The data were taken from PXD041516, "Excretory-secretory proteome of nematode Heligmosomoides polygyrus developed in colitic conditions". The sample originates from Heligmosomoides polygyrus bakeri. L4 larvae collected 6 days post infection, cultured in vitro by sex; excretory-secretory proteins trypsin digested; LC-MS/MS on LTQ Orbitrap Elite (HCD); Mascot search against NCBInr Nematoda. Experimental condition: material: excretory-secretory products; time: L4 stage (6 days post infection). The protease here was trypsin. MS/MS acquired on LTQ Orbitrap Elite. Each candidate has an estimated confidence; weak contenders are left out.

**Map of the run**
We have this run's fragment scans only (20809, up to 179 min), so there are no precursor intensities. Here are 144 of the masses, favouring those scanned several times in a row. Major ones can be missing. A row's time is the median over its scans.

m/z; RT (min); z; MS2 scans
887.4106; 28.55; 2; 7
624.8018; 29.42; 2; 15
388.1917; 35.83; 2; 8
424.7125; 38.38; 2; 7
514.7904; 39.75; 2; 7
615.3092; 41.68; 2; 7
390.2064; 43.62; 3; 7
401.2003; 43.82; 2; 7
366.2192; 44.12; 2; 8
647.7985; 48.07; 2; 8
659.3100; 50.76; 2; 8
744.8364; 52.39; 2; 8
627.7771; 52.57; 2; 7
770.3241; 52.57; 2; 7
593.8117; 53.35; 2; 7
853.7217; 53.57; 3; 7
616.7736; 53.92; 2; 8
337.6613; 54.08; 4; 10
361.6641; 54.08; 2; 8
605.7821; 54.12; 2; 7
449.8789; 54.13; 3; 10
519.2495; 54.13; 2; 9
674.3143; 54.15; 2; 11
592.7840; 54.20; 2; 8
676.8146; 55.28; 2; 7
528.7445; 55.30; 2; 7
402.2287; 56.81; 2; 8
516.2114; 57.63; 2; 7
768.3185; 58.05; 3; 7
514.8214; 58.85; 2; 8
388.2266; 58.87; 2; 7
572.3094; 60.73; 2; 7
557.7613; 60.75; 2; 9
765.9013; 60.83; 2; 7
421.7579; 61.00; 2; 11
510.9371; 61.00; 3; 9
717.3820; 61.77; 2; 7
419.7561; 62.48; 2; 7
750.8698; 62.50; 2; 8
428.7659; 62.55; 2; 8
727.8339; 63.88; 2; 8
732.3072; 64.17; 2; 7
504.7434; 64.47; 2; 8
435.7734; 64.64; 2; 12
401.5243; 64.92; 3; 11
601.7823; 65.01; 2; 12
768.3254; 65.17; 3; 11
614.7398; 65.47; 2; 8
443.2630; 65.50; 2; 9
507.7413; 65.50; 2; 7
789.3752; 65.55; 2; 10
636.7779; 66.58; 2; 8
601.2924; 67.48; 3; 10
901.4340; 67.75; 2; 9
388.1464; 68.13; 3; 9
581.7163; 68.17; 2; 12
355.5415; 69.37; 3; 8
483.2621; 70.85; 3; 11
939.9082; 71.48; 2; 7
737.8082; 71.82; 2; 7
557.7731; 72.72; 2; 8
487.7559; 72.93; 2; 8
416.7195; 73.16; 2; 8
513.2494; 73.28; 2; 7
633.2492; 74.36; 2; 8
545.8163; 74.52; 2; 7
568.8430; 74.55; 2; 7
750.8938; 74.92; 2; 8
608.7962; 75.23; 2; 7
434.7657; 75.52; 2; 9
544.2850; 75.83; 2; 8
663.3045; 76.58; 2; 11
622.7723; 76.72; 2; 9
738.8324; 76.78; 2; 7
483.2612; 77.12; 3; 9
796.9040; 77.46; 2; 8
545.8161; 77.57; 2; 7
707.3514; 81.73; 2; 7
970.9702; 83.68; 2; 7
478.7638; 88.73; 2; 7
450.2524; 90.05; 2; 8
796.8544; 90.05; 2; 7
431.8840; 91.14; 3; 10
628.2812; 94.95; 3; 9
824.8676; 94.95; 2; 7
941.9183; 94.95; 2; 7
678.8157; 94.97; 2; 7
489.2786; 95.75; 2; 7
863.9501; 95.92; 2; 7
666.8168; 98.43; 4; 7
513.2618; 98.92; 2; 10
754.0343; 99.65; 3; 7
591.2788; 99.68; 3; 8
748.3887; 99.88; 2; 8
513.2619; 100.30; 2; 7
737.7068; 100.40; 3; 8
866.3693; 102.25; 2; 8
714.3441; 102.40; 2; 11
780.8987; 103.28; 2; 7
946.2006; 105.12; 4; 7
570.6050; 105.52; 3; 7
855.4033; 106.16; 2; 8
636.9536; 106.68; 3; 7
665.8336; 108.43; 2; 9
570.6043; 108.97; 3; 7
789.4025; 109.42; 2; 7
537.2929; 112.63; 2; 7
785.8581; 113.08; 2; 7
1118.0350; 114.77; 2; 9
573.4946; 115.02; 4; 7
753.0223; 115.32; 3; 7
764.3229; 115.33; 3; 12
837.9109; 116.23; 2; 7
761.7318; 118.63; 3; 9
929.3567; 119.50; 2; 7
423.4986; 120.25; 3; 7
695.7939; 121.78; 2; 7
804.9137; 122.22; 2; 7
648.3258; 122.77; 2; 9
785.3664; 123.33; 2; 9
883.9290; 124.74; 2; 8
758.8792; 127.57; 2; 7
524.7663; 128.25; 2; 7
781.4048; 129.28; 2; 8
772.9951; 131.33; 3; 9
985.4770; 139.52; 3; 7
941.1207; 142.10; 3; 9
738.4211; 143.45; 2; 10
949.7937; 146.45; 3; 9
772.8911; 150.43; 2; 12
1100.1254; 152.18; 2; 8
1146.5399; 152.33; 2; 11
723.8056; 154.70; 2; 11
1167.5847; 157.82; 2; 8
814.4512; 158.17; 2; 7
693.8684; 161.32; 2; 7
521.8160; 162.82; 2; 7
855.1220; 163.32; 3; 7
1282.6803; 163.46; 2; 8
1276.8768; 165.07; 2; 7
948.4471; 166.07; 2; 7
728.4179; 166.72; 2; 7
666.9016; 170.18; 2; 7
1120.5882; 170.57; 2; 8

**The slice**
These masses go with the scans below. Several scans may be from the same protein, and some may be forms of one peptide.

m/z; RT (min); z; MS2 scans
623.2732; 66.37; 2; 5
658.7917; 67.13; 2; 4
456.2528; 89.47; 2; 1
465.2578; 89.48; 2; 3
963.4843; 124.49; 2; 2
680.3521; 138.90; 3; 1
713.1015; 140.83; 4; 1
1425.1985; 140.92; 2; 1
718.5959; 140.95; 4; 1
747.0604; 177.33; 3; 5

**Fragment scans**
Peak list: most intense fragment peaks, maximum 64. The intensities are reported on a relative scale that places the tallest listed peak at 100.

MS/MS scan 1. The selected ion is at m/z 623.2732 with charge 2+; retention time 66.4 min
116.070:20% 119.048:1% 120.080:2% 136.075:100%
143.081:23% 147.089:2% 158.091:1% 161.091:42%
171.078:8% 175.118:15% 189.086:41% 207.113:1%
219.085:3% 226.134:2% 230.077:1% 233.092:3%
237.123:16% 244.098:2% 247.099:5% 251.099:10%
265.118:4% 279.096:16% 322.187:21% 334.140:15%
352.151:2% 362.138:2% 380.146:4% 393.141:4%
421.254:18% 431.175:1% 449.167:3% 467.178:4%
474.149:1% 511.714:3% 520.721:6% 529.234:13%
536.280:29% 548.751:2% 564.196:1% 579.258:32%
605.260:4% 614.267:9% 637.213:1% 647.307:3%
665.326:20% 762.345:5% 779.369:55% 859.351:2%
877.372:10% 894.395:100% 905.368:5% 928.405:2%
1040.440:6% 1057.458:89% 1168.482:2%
ID: STYDNEDVFR (99%)
Protein: GLOBIN domain-containing protein (HPBE_LOCUS7986, A0A183FL83)
What each peak is: 136.08 imm. Y; 894.40 y7; 1057.46 y8; 779.37 y6; 161.09 a2; 189.09 b2; 536.28 y4; 322.19 y2; 665.33 y5; 421.25 y3; 279.10 int YD; 237.12 int TY-CO; 175.12 y1; 334.14 b3-H2O; 529.23 y8++; 877.37 y7-NH3; 614.27 precursor-H2O++; 171.08 b2-H2O; 520.72 y8-NH3++; 1040.44 y8-NH3; 762.35 y6-NH3; 265.12 int TY; 467.18 b4; 380.15 int TYD; 393.14 int YDN; 449.17 b4-H2O; 120.08 imm. F; 362.14 int TYD-H2O; 352.15 b3; 474.15 int DNED; 564.20 b5-NH3; 230.08 int DN; 158.09 y1-NH3

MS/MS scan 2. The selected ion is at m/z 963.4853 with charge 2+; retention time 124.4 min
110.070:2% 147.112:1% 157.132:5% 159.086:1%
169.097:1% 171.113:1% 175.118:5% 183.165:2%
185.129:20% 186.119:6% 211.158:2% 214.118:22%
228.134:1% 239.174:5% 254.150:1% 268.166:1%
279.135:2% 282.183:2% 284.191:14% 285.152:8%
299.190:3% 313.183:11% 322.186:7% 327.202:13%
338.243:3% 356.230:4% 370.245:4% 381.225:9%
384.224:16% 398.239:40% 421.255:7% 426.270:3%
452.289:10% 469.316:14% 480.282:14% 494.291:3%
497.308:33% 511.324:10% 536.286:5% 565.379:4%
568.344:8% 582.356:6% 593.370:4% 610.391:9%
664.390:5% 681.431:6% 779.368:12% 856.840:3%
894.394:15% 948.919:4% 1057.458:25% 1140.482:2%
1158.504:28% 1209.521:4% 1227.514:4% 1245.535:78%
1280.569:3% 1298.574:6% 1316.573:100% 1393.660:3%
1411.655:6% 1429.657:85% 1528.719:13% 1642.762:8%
Relative to scan 1, this peptide measures about 680.42 Da heavier. The peaks in common include that scan's y1, y2, y3, y4, y6, y7 and y8.
ID: LAVNVLASTYDNEDVFR (99%)
Protein: GLOBIN domain-containing protein (HPBE_LOCUS7986, A0A183FL83)
What each peak is: 1316.57 y11; 1429.66 y12; 1245.54 y10; 398.24 b4; 497.31 b5; 1158.50 y9; 1057.46 y8; 214.12 int VN; 185.13 b2; 384.22 int AVNV; 894.39 y7; 480.28 b5-NH3; 469.32 a5; 1528.72 y13; 327.20 int NVL; 779.37 y6; 610.39 b6; 1642.76 y14; 322.19 y2; 421.26 y3; 681.43 b7; 1411.66 y12-H2O; 1298.57 y11-H2O; 175.12 y1; 157.13 a2; 536.29 y4; 593.37 b6-NH3; 370.25 a4; 426.27 int VNVL; 171.11 int AV

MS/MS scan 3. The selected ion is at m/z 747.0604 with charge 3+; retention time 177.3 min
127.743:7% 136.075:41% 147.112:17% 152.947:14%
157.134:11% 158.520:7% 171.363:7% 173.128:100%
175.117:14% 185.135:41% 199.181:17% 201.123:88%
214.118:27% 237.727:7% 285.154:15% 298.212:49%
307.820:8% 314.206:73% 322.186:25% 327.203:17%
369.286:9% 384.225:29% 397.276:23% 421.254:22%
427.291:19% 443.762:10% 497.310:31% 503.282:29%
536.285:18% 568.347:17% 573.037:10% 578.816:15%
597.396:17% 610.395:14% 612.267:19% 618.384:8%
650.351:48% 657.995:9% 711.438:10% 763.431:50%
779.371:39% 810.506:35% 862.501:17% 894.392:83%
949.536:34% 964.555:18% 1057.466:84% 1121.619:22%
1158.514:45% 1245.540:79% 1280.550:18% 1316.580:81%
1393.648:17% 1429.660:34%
Against scan 2, the neutral mass is about 313.20 Da heavier. Recurring here: that scan's y4, y6, y7, y8, y9, y10, y11 and y12. Moved by the same mass: that scan's b4 to 711.44 (b7 here), b5 to 810.51 (b8 here).
ID: SLLLAVNVLASTYDNEDVFR (99%)
Protein: GLOBIN domain-containing protein (HPBE_LOCUS7986, A0A183FL83)
What each peak is: 173.13 a2; 201.12 b2; 1057.47 y8; 894.39 y7; 1316.58 y11; 1245.54 y10; 314.21 b3; 298.21 int LLA; 1158.51 y9; 136.08 imm. Y; 779.37 y6; 810.51 b8; 1429.66 y12; 384.23 int AVNV; 214.12 int VN; 322.19 y2; 421.25 y3; 427.29 b4; 536.29 y4; 327.20 int NVL; 597.40 b6; 285.15 int AVN; 175.12 y1; 711.44 b7

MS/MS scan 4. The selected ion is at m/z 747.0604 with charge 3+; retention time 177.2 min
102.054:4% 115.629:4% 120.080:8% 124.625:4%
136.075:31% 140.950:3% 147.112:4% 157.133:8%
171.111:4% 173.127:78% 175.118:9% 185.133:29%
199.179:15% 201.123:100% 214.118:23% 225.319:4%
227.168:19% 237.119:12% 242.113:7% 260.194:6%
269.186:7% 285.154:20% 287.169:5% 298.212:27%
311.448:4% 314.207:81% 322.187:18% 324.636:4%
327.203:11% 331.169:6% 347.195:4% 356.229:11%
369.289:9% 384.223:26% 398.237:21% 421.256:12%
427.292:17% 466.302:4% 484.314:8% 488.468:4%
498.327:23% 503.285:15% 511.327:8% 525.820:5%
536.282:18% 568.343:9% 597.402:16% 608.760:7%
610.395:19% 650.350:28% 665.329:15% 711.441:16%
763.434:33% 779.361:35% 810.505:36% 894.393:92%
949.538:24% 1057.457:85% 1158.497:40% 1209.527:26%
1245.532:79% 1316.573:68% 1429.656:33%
The same precursor as scan 3 and at about the same time. Shared peaks include scan 3's y4, y6, y7, y8, y9, y10, y11 and y12.
ID: SLLLAVNVLASTYDNEDVFR (99%)
Protein: GLOBIN domain-containing protein (HPBE_LOCUS7986, A0A183FL83)
What each peak is: 201.12 b2; 894.39 y7; 1057.46 y8; 314.21 b3; 1245.53 y10; 173.13 a2; 1316.57 y11; 1158.50 y9; 810.51 b8; 779.36 y6; 1429.66 y12; 136.08 imm. Y; 298.21 int LLA; 384.22 int AVNV; 498.33 b5; 214.12 int VN; 398.24 int LAVN; 285.15 int AVN; 322.19 y2; 536.28 y4; 427.29 b4; 597.40 b6; 711.44 b7; 665.33 y5; 421.26 y3; 327.20 int NVL; 175.12 y1; 120.08 imm. F; 171.11 int AV; 102.05 imm. E

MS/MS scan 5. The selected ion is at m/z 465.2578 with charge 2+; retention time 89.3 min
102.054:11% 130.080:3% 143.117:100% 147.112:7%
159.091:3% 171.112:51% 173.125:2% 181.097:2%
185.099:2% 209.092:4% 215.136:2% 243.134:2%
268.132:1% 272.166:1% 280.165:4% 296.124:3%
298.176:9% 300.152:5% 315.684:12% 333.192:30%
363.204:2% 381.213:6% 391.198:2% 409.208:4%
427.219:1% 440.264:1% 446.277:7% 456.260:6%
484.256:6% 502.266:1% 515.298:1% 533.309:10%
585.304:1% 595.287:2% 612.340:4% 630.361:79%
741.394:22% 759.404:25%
ID: GLEPSLWK (99%)
Protein: GLOBIN domain-containing protein (HPBE_LOCUS7986, A0A183FL83)
What each peak is: 143.12 a2; 630.36 y5; 171.11 b2; 333.19 y2; 759.40 y6; 741.39 y6-H2O; 315.68 y5++; 102.05 imm. E; 533.31 y4; 298.18 int PSL; 147.11 y1; 446.28 y3; 484.26 int PSLW; 300.15 b3; 280.17 int PSL-H2O; 159.09 imm. W; 243.13 int LE; 427.22 int LEPS; 515.30 y4-H2O

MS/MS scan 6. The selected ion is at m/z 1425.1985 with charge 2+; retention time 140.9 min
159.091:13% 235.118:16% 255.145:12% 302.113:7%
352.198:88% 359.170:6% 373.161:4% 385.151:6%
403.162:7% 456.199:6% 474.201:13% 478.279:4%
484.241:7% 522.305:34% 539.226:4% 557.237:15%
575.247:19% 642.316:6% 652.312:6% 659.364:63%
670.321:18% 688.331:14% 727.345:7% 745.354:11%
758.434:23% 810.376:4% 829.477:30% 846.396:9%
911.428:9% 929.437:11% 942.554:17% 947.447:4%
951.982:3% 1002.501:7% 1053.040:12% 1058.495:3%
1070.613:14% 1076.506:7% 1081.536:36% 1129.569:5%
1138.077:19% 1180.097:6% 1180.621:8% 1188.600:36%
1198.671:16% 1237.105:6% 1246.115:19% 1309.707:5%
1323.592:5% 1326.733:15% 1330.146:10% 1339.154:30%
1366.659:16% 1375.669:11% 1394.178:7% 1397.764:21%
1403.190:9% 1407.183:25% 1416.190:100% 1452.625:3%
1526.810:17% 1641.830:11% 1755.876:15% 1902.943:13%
ID: TAWDTLGTTFNDEAQQQLAVHGLPHV (99%)
Protein: GLOBIN domain-containing protein (HPBE_LOCUS7986, A0A183FL83)
What each peak is: 1416.19 precursor-H2O++; 352.20 y3; 659.36 y6; 1081.54 y20++; 1188.60 y22++; 522.31 y5; 1339.15 y24++; 758.43 y7; 1397.76 y13; 575.25 b5; 1246.12 y23++; 1138.08 y21++; 670.32 b6-H2O; 942.55 y9; 1526.81 y14; 1198.67 y11; 235.12 int PH; 1366.66 b25++; 1326.73 y12; 1755.88 y16; 557.24 b5-H2O; 1070.61 y10; 688.33 b6; 474.20 b4; 159.09 imm. W; 1902.94 y17; 255.15 y2; 745.35 b7; 1641.83 y15; 929.44 b9-H2O; 1330.15 y24-H2O++; 846.40 b8; 727.35 b7-H2O; 403.16 int WDT; 1076.51 b10-H2O; 1002.50 y18++; 302.11 int WD; 1237.11 y23-H2O++; 1180.10 y22-NH3++; 385.15 int WDT-H2O; 359.17 b3; 1323.59 b12; 1129.57 y21-NH3++; 1309.71 y12-NH3; 947.45 b9; 1452.63 b13; 951.98 y17++

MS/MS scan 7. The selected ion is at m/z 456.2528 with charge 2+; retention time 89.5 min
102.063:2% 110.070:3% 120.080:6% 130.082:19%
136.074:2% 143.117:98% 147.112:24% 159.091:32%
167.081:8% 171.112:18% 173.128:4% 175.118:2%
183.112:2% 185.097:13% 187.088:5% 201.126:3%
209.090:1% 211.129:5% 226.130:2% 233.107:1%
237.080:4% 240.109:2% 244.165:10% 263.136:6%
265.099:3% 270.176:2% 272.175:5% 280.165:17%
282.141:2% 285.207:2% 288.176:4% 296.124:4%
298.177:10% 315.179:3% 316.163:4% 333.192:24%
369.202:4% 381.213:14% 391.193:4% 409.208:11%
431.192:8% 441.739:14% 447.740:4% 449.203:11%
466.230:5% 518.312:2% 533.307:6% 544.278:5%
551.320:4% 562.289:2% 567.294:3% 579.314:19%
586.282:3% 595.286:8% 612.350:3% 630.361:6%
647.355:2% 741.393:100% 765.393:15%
Compared with scan 5, this peptide measures about 18.01 Da lighter. Recurring here: scan 5's b2, y1, y2, y4 and y5. Shifted by that mass: scan 5's b3 to 282.14, y6 to 741.39.
ID: GLE(-18.01)PSLWK (90%)
Protein: GLOBIN domain-containing protein (HPBE_LOCUS7986, A0A183FL83)
What each peak is: 741.39 y6; 143.12 a2; 159.09 imm. W; 147.11 y1; 333.19 y2; 579.31 b6; 171.11 b2; 280.17 int PSL-H2O; 765.39 b7; 409.21 int LE(-18.01)PS; 298.18 int PSL; 533.31 y4; 630.36 y5; 466.23 b5; 447.74 precursor-NH3++; 296.12 int E(-18.01)PS; 316.16 y2-NH3; 551.32 a6; 315.18 y2-H2O; 612.35 y5-H2O; 282.14 b3; 209.09 int E(-18.01)P

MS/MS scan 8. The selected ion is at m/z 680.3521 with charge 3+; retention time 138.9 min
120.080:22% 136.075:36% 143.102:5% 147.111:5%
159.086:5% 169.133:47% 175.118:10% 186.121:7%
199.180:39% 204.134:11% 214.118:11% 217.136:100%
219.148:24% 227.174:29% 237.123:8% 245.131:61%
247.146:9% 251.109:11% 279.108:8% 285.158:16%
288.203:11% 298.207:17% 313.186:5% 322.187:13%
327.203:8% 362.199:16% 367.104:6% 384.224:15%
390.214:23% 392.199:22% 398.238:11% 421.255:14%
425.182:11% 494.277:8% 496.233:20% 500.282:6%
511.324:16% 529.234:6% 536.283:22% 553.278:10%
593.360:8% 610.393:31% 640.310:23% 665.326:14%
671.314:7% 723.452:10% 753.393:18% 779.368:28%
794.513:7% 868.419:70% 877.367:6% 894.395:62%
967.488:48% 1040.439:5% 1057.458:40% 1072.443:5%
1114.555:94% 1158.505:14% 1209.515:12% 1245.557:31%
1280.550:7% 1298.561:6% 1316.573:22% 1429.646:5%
Against scan 2, this peptide measures about 113.08 Da heavier. Recurring here: that scan's y3, y4, y6, y7, y8, y9, y11 and y12. Shifted by that mass: that scan's b4 to 511.32 (b5 here), b5 to 610.39 (b6 here), b7 to 794.51 (b8 here).
ID: LLAVNVLASTYDNEDVFR (99%)
Protein: GLOBIN domain-containing protein (HPBE_LOCUS7986, A0A183FL83)
What each peak is: 894.40 y7; 1057.46 y8; 199.18 a2; 136.08 imm. Y; 610.39 b6; 227.17 b2; 779.37 y6; 536.28 y4; 1316.57 y11; 120.08 imm. F; 285.16 int AVN; 511.32 b5; 384.22 int AVNV; 665.33 y5; 1158.51 y9; 421.26 y3; 322.19 y2; 398.24 int LAVN; 175.12 y1; 593.36 b6-NH3; 327.20 int NVL; 794.51 b8; 1298.56 y11-H2O; 877.37 y7-NH3; 529.23 y8++; 1040.44 y8-NH3; 1429.65 y12; 313.19 int VNV

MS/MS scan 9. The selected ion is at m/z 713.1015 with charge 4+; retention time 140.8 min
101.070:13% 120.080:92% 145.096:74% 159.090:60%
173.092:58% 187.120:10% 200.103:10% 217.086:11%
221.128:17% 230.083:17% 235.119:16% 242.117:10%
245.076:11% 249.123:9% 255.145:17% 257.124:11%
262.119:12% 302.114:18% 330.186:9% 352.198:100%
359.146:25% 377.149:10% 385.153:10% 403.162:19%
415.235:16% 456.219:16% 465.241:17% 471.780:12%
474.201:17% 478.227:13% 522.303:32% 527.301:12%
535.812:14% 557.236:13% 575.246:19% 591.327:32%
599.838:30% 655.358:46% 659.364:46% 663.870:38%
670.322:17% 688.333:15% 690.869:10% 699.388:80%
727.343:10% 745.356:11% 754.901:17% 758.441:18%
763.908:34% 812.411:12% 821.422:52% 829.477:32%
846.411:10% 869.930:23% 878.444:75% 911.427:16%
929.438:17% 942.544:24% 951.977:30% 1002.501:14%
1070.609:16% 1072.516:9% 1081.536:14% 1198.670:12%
The same neutral mass as scan 6, in a different charge state and at about the same time. The peaks in common include that scan's y6, y7, y9, y10, y11, y17++, y18++ and y20++.
ID: TAWDTLGTTFNDEAQQQLAVHGLPHV (99%)
Protein: GLOBIN domain-containing protein (HPBE_LOCUS7986, A0A183FL83)
What each peak is: 352.20 y3; 120.08 imm. F; 699.39 y13++; 878.44 y16++; 145.10 a2; 159.09 imm. W; 173.09 b2; 821.42 y15++; 659.36 y6; 655.36 y12-NH3++; 663.87 y12++; 763.91 y14++; 522.30 y5; 829.48 y8; 591.33 y11-NH3++; 951.98 y17++; 599.84 y11++; 942.54 y9; 869.93 y16-NH3++; 403.16 int WDT; 575.25 b5; 302.11 int WD; 758.44 y7; 754.90 y14-H2O++; 221.13 int TF-CO; 255.15 y2; 474.20 b4; 670.32 b6-H2O; 929.44 b9-H2O; 456.22 int AQQQ; 415.24 y8++; 235.12 int PH; 1070.61 y10; 688.33 b6; 1081.54 y20++; 535.81 y10++; 1002.50 y18++; 101.07 imm. Q; 557.24 b5-H2O; 1198.67 y11; 262.12 int FN; 471.78 y9++; 527.30 y10-NH3++; 812.41 y15-H2O++; 257.12 int QQ; 745.36 b7; 245.08 int DE; 727.34 b7-H2O; 690.87 y13-NH3++; 377.15 int FND; 200.10 int AQ; 846.41 b8; 385.15 int WDT-H2O; 330.19 y6++; 1072.52 y20-H2O++; 249.12 int TF

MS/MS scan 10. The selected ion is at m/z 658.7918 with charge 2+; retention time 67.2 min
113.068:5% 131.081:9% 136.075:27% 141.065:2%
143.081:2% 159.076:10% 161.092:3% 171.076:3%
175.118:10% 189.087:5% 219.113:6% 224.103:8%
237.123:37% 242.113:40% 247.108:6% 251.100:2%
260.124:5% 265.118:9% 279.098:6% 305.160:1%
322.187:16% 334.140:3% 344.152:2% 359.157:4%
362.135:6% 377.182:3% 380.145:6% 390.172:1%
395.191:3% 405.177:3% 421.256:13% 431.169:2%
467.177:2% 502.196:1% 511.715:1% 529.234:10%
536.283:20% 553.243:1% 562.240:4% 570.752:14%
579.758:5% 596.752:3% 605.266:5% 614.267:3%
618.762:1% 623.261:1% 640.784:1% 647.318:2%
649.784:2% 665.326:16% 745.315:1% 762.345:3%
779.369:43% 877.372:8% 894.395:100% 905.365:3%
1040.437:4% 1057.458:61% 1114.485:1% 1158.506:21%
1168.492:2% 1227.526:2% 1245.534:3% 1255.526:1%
Against scan 1, the neutral mass is about 71.04 Da heavier. Shared peaks include that scan's y2, y3, y4, y5, y6, y7, y8 and y8++. Shifted by that mass: scan 1's b2 to 260.12 (b3 here).
ID: ASTYDNEDVFR (99%)
Protein: GLOBIN domain-containing protein (HPBE_LOCUS7986, A0A183FL83)
What each peak is: 894.40 y7; 1057.46 y8; 779.37 y6; 242.11 b3-H2O; 237.12 int TY-CO; 136.08 imm. Y; 1158.51 y9; 536.28 y4; 322.19 y2; 665.33 y5; 570.75 y9-H2O++; 421.26 y3; 529.23 y8++; 175.12 y1; 159.08 b2; 131.08 a2; 265.12 int TY; 877.37 y7-NH3; 247.11 int TY-H2O; 380.15 int TYD; 279.10 int YD; 362.14 int TYD-H2O; 260.12 b3; 189.09 int ST; 579.76 y9++; 1040.44 y8-NH3; 762.35 y6-NH3; 161.09 int ST-CO; 1245.53 y10; 614.27 y10-H2O++; 171.08 int ST-H2O; 405.18 b4-H2O; 141.07 b2-H2O; 647.32 y5-H2O; 649.78 precursor-H2O++; 467.18 int STYD; 1227.53 y10-H2O; 305.16 y2-NH3

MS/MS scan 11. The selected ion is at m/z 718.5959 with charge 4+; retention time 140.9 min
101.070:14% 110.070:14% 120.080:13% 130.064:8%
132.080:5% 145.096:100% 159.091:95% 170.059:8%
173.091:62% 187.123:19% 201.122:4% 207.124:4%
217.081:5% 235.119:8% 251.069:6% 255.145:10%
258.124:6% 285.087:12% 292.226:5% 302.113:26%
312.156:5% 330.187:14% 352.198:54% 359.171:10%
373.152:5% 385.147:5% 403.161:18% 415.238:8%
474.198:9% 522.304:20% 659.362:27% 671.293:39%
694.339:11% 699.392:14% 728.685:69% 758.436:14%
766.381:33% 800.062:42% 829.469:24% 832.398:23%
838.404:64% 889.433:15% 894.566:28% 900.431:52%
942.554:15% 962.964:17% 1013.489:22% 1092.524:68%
Relative to scan 6, this peptide measures about 21.97 Da heavier. The peaks in common include scan 6's b3, b4, y2, y3, y5, y6, y7 and y9. Moved by the same mass, divided by the ion's charge: scan 6's y17++ to 962.96, y18++ to 1013.49, y20++ to 1092.52.
ID: TAWDTLGTTFNDEAQQQLAVHGLPHV with a sodium ion in place of a proton (+21.982 Da) (unlocalised) (90%)
Protein: GLOBIN domain-containing protein (HPBE_LOCUS7986, A0A183FL83)
What each peak is: 145.10 a2; 159.09 imm. W; 728.69 y20+++; 1092.52 y20++; 838.40 y23+++; 173.09 b2; 352.20 y3; 900.43 y24+++; 800.06 y22+++; 766.38 y21+++; 659.36 y6; 302.11 int WD; 829.47 y8; 1013.49 y18++; 522.30 y5; 403.16 int WDT; 962.96 y17++; 889.43 y16++; 942.55 y9; 699.39 y13++; 101.07 imm. Q; 758.44 y7; 110.07 imm. H; 330.19 y6++; 120.08 imm. F; 255.15 y2; 359.17 b3; 474.20 b4; 235.12 int PH; 415.24 y8++; 258.12 int AW; 385.15 int WDT-H2O; 217.08 int DT; 373.15 int AWD; 207.12 int PH-CO

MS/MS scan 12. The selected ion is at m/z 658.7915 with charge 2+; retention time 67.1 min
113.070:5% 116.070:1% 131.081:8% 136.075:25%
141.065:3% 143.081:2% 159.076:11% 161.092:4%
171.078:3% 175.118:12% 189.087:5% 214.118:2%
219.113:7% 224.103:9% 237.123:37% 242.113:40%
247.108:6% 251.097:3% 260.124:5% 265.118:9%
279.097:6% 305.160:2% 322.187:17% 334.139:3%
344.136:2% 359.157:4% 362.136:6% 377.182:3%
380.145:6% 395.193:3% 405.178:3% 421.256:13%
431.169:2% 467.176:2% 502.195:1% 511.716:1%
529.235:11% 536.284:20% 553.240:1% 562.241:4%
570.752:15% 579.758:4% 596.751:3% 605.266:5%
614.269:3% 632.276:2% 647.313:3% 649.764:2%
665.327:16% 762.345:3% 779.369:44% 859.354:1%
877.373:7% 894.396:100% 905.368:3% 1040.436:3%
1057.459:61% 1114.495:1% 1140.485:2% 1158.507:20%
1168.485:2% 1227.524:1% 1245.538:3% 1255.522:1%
Same precursor as scan 10 and at about the same time. Shared peaks include that scan's y5, y6, y7, y8, y8++, y9, y9++ and y10.
ID: ASTYDNEDVFR (99%)
Protein: GLOBIN domain-containing protein (HPBE_LOCUS7986, A0A183FL83)
What each peak is: 894.40 y7; 1057.46 y8; 779.37 y6; 242.11 b3-H2O; 237.12 int TY-CO; 136.08 imm. Y; 1158.51 y9; 536.28 y4; 322.19 y2; 665.33 y5; 570.75 y9-H2O++; 421.26 y3; 175.12 y1; 529.24 y8++; 159.08 b2; 265.12 int TY; 131.08 a2; 877.37 y7-NH3; 380.15 int TYD; 247.11 int TY-H2O; 362.14 int TYD-H2O; 279.10 int YD; 260.12 b3; 189.09 int ST; 579.76 y9++; 161.09 int ST-CO; 1040.44 y8-NH3; 171.08 int ST-H2O; 1245.54 y10; 762.35 y6-NH3; 405.18 b4-H2O; 614.27 y10-H2O++; 141.07 b2-H2O; 647.31 y5-H2O; 467.18 int STYD; 305.16 y2-NH3; 1227.52 y10-H2O

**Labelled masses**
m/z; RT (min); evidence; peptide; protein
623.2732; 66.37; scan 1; STYDNEDVFR; GLOBIN domain-containing protein (A0A183FL83)
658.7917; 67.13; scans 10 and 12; ASTYDNEDVFR; GLOBIN domain-containing protein (A0A183FL83)
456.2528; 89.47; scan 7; GLE(-18.01)PSLWK; GLOBIN domain-containing protein (A0A183FL83)
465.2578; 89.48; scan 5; GLEPSLWK; GLOBIN domain-containing protein (A0A183FL83)
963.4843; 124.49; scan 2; LAVNVLASTYDNEDVFR; GLOBIN domain-containing protein (A0A183FL83)
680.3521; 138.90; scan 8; LLAVNVLASTYDNEDVFR; GLOBIN domain-containing protein (A0A183FL83)
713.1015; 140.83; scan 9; TAWDTLGTTFNDEAQQQLAVHGLPHV; GLOBIN domain-containing protein (A0A183FL83)
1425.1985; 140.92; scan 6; TAWDTLGTTFNDEAQQQLAVHGLPHV; GLOBIN domain-containing protein (A0A183FL83)
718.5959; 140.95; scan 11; TAWDTLGTTFNDEAQQQLAVHGLPHV plus a sodium ion in place of a proton (+21.982 Da), site not determined; GLOBIN domain-containing protein (A0A183FL83)
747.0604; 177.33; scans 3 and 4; SLLLAVNVLASTYDNEDVFR; GLOBIN domain-containing protein (A0A183FL83)

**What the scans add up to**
- Scans 1, 2, 3, 4, 5, 6, 7, 8, 9, 10, 11 and 12: 7 peptides of GLOBIN domain-containing protein (HPBE_LOCUS7986, A0A183FL83). These scans cover residues 60-79, 93-100 and 123-148 of its 148 residues.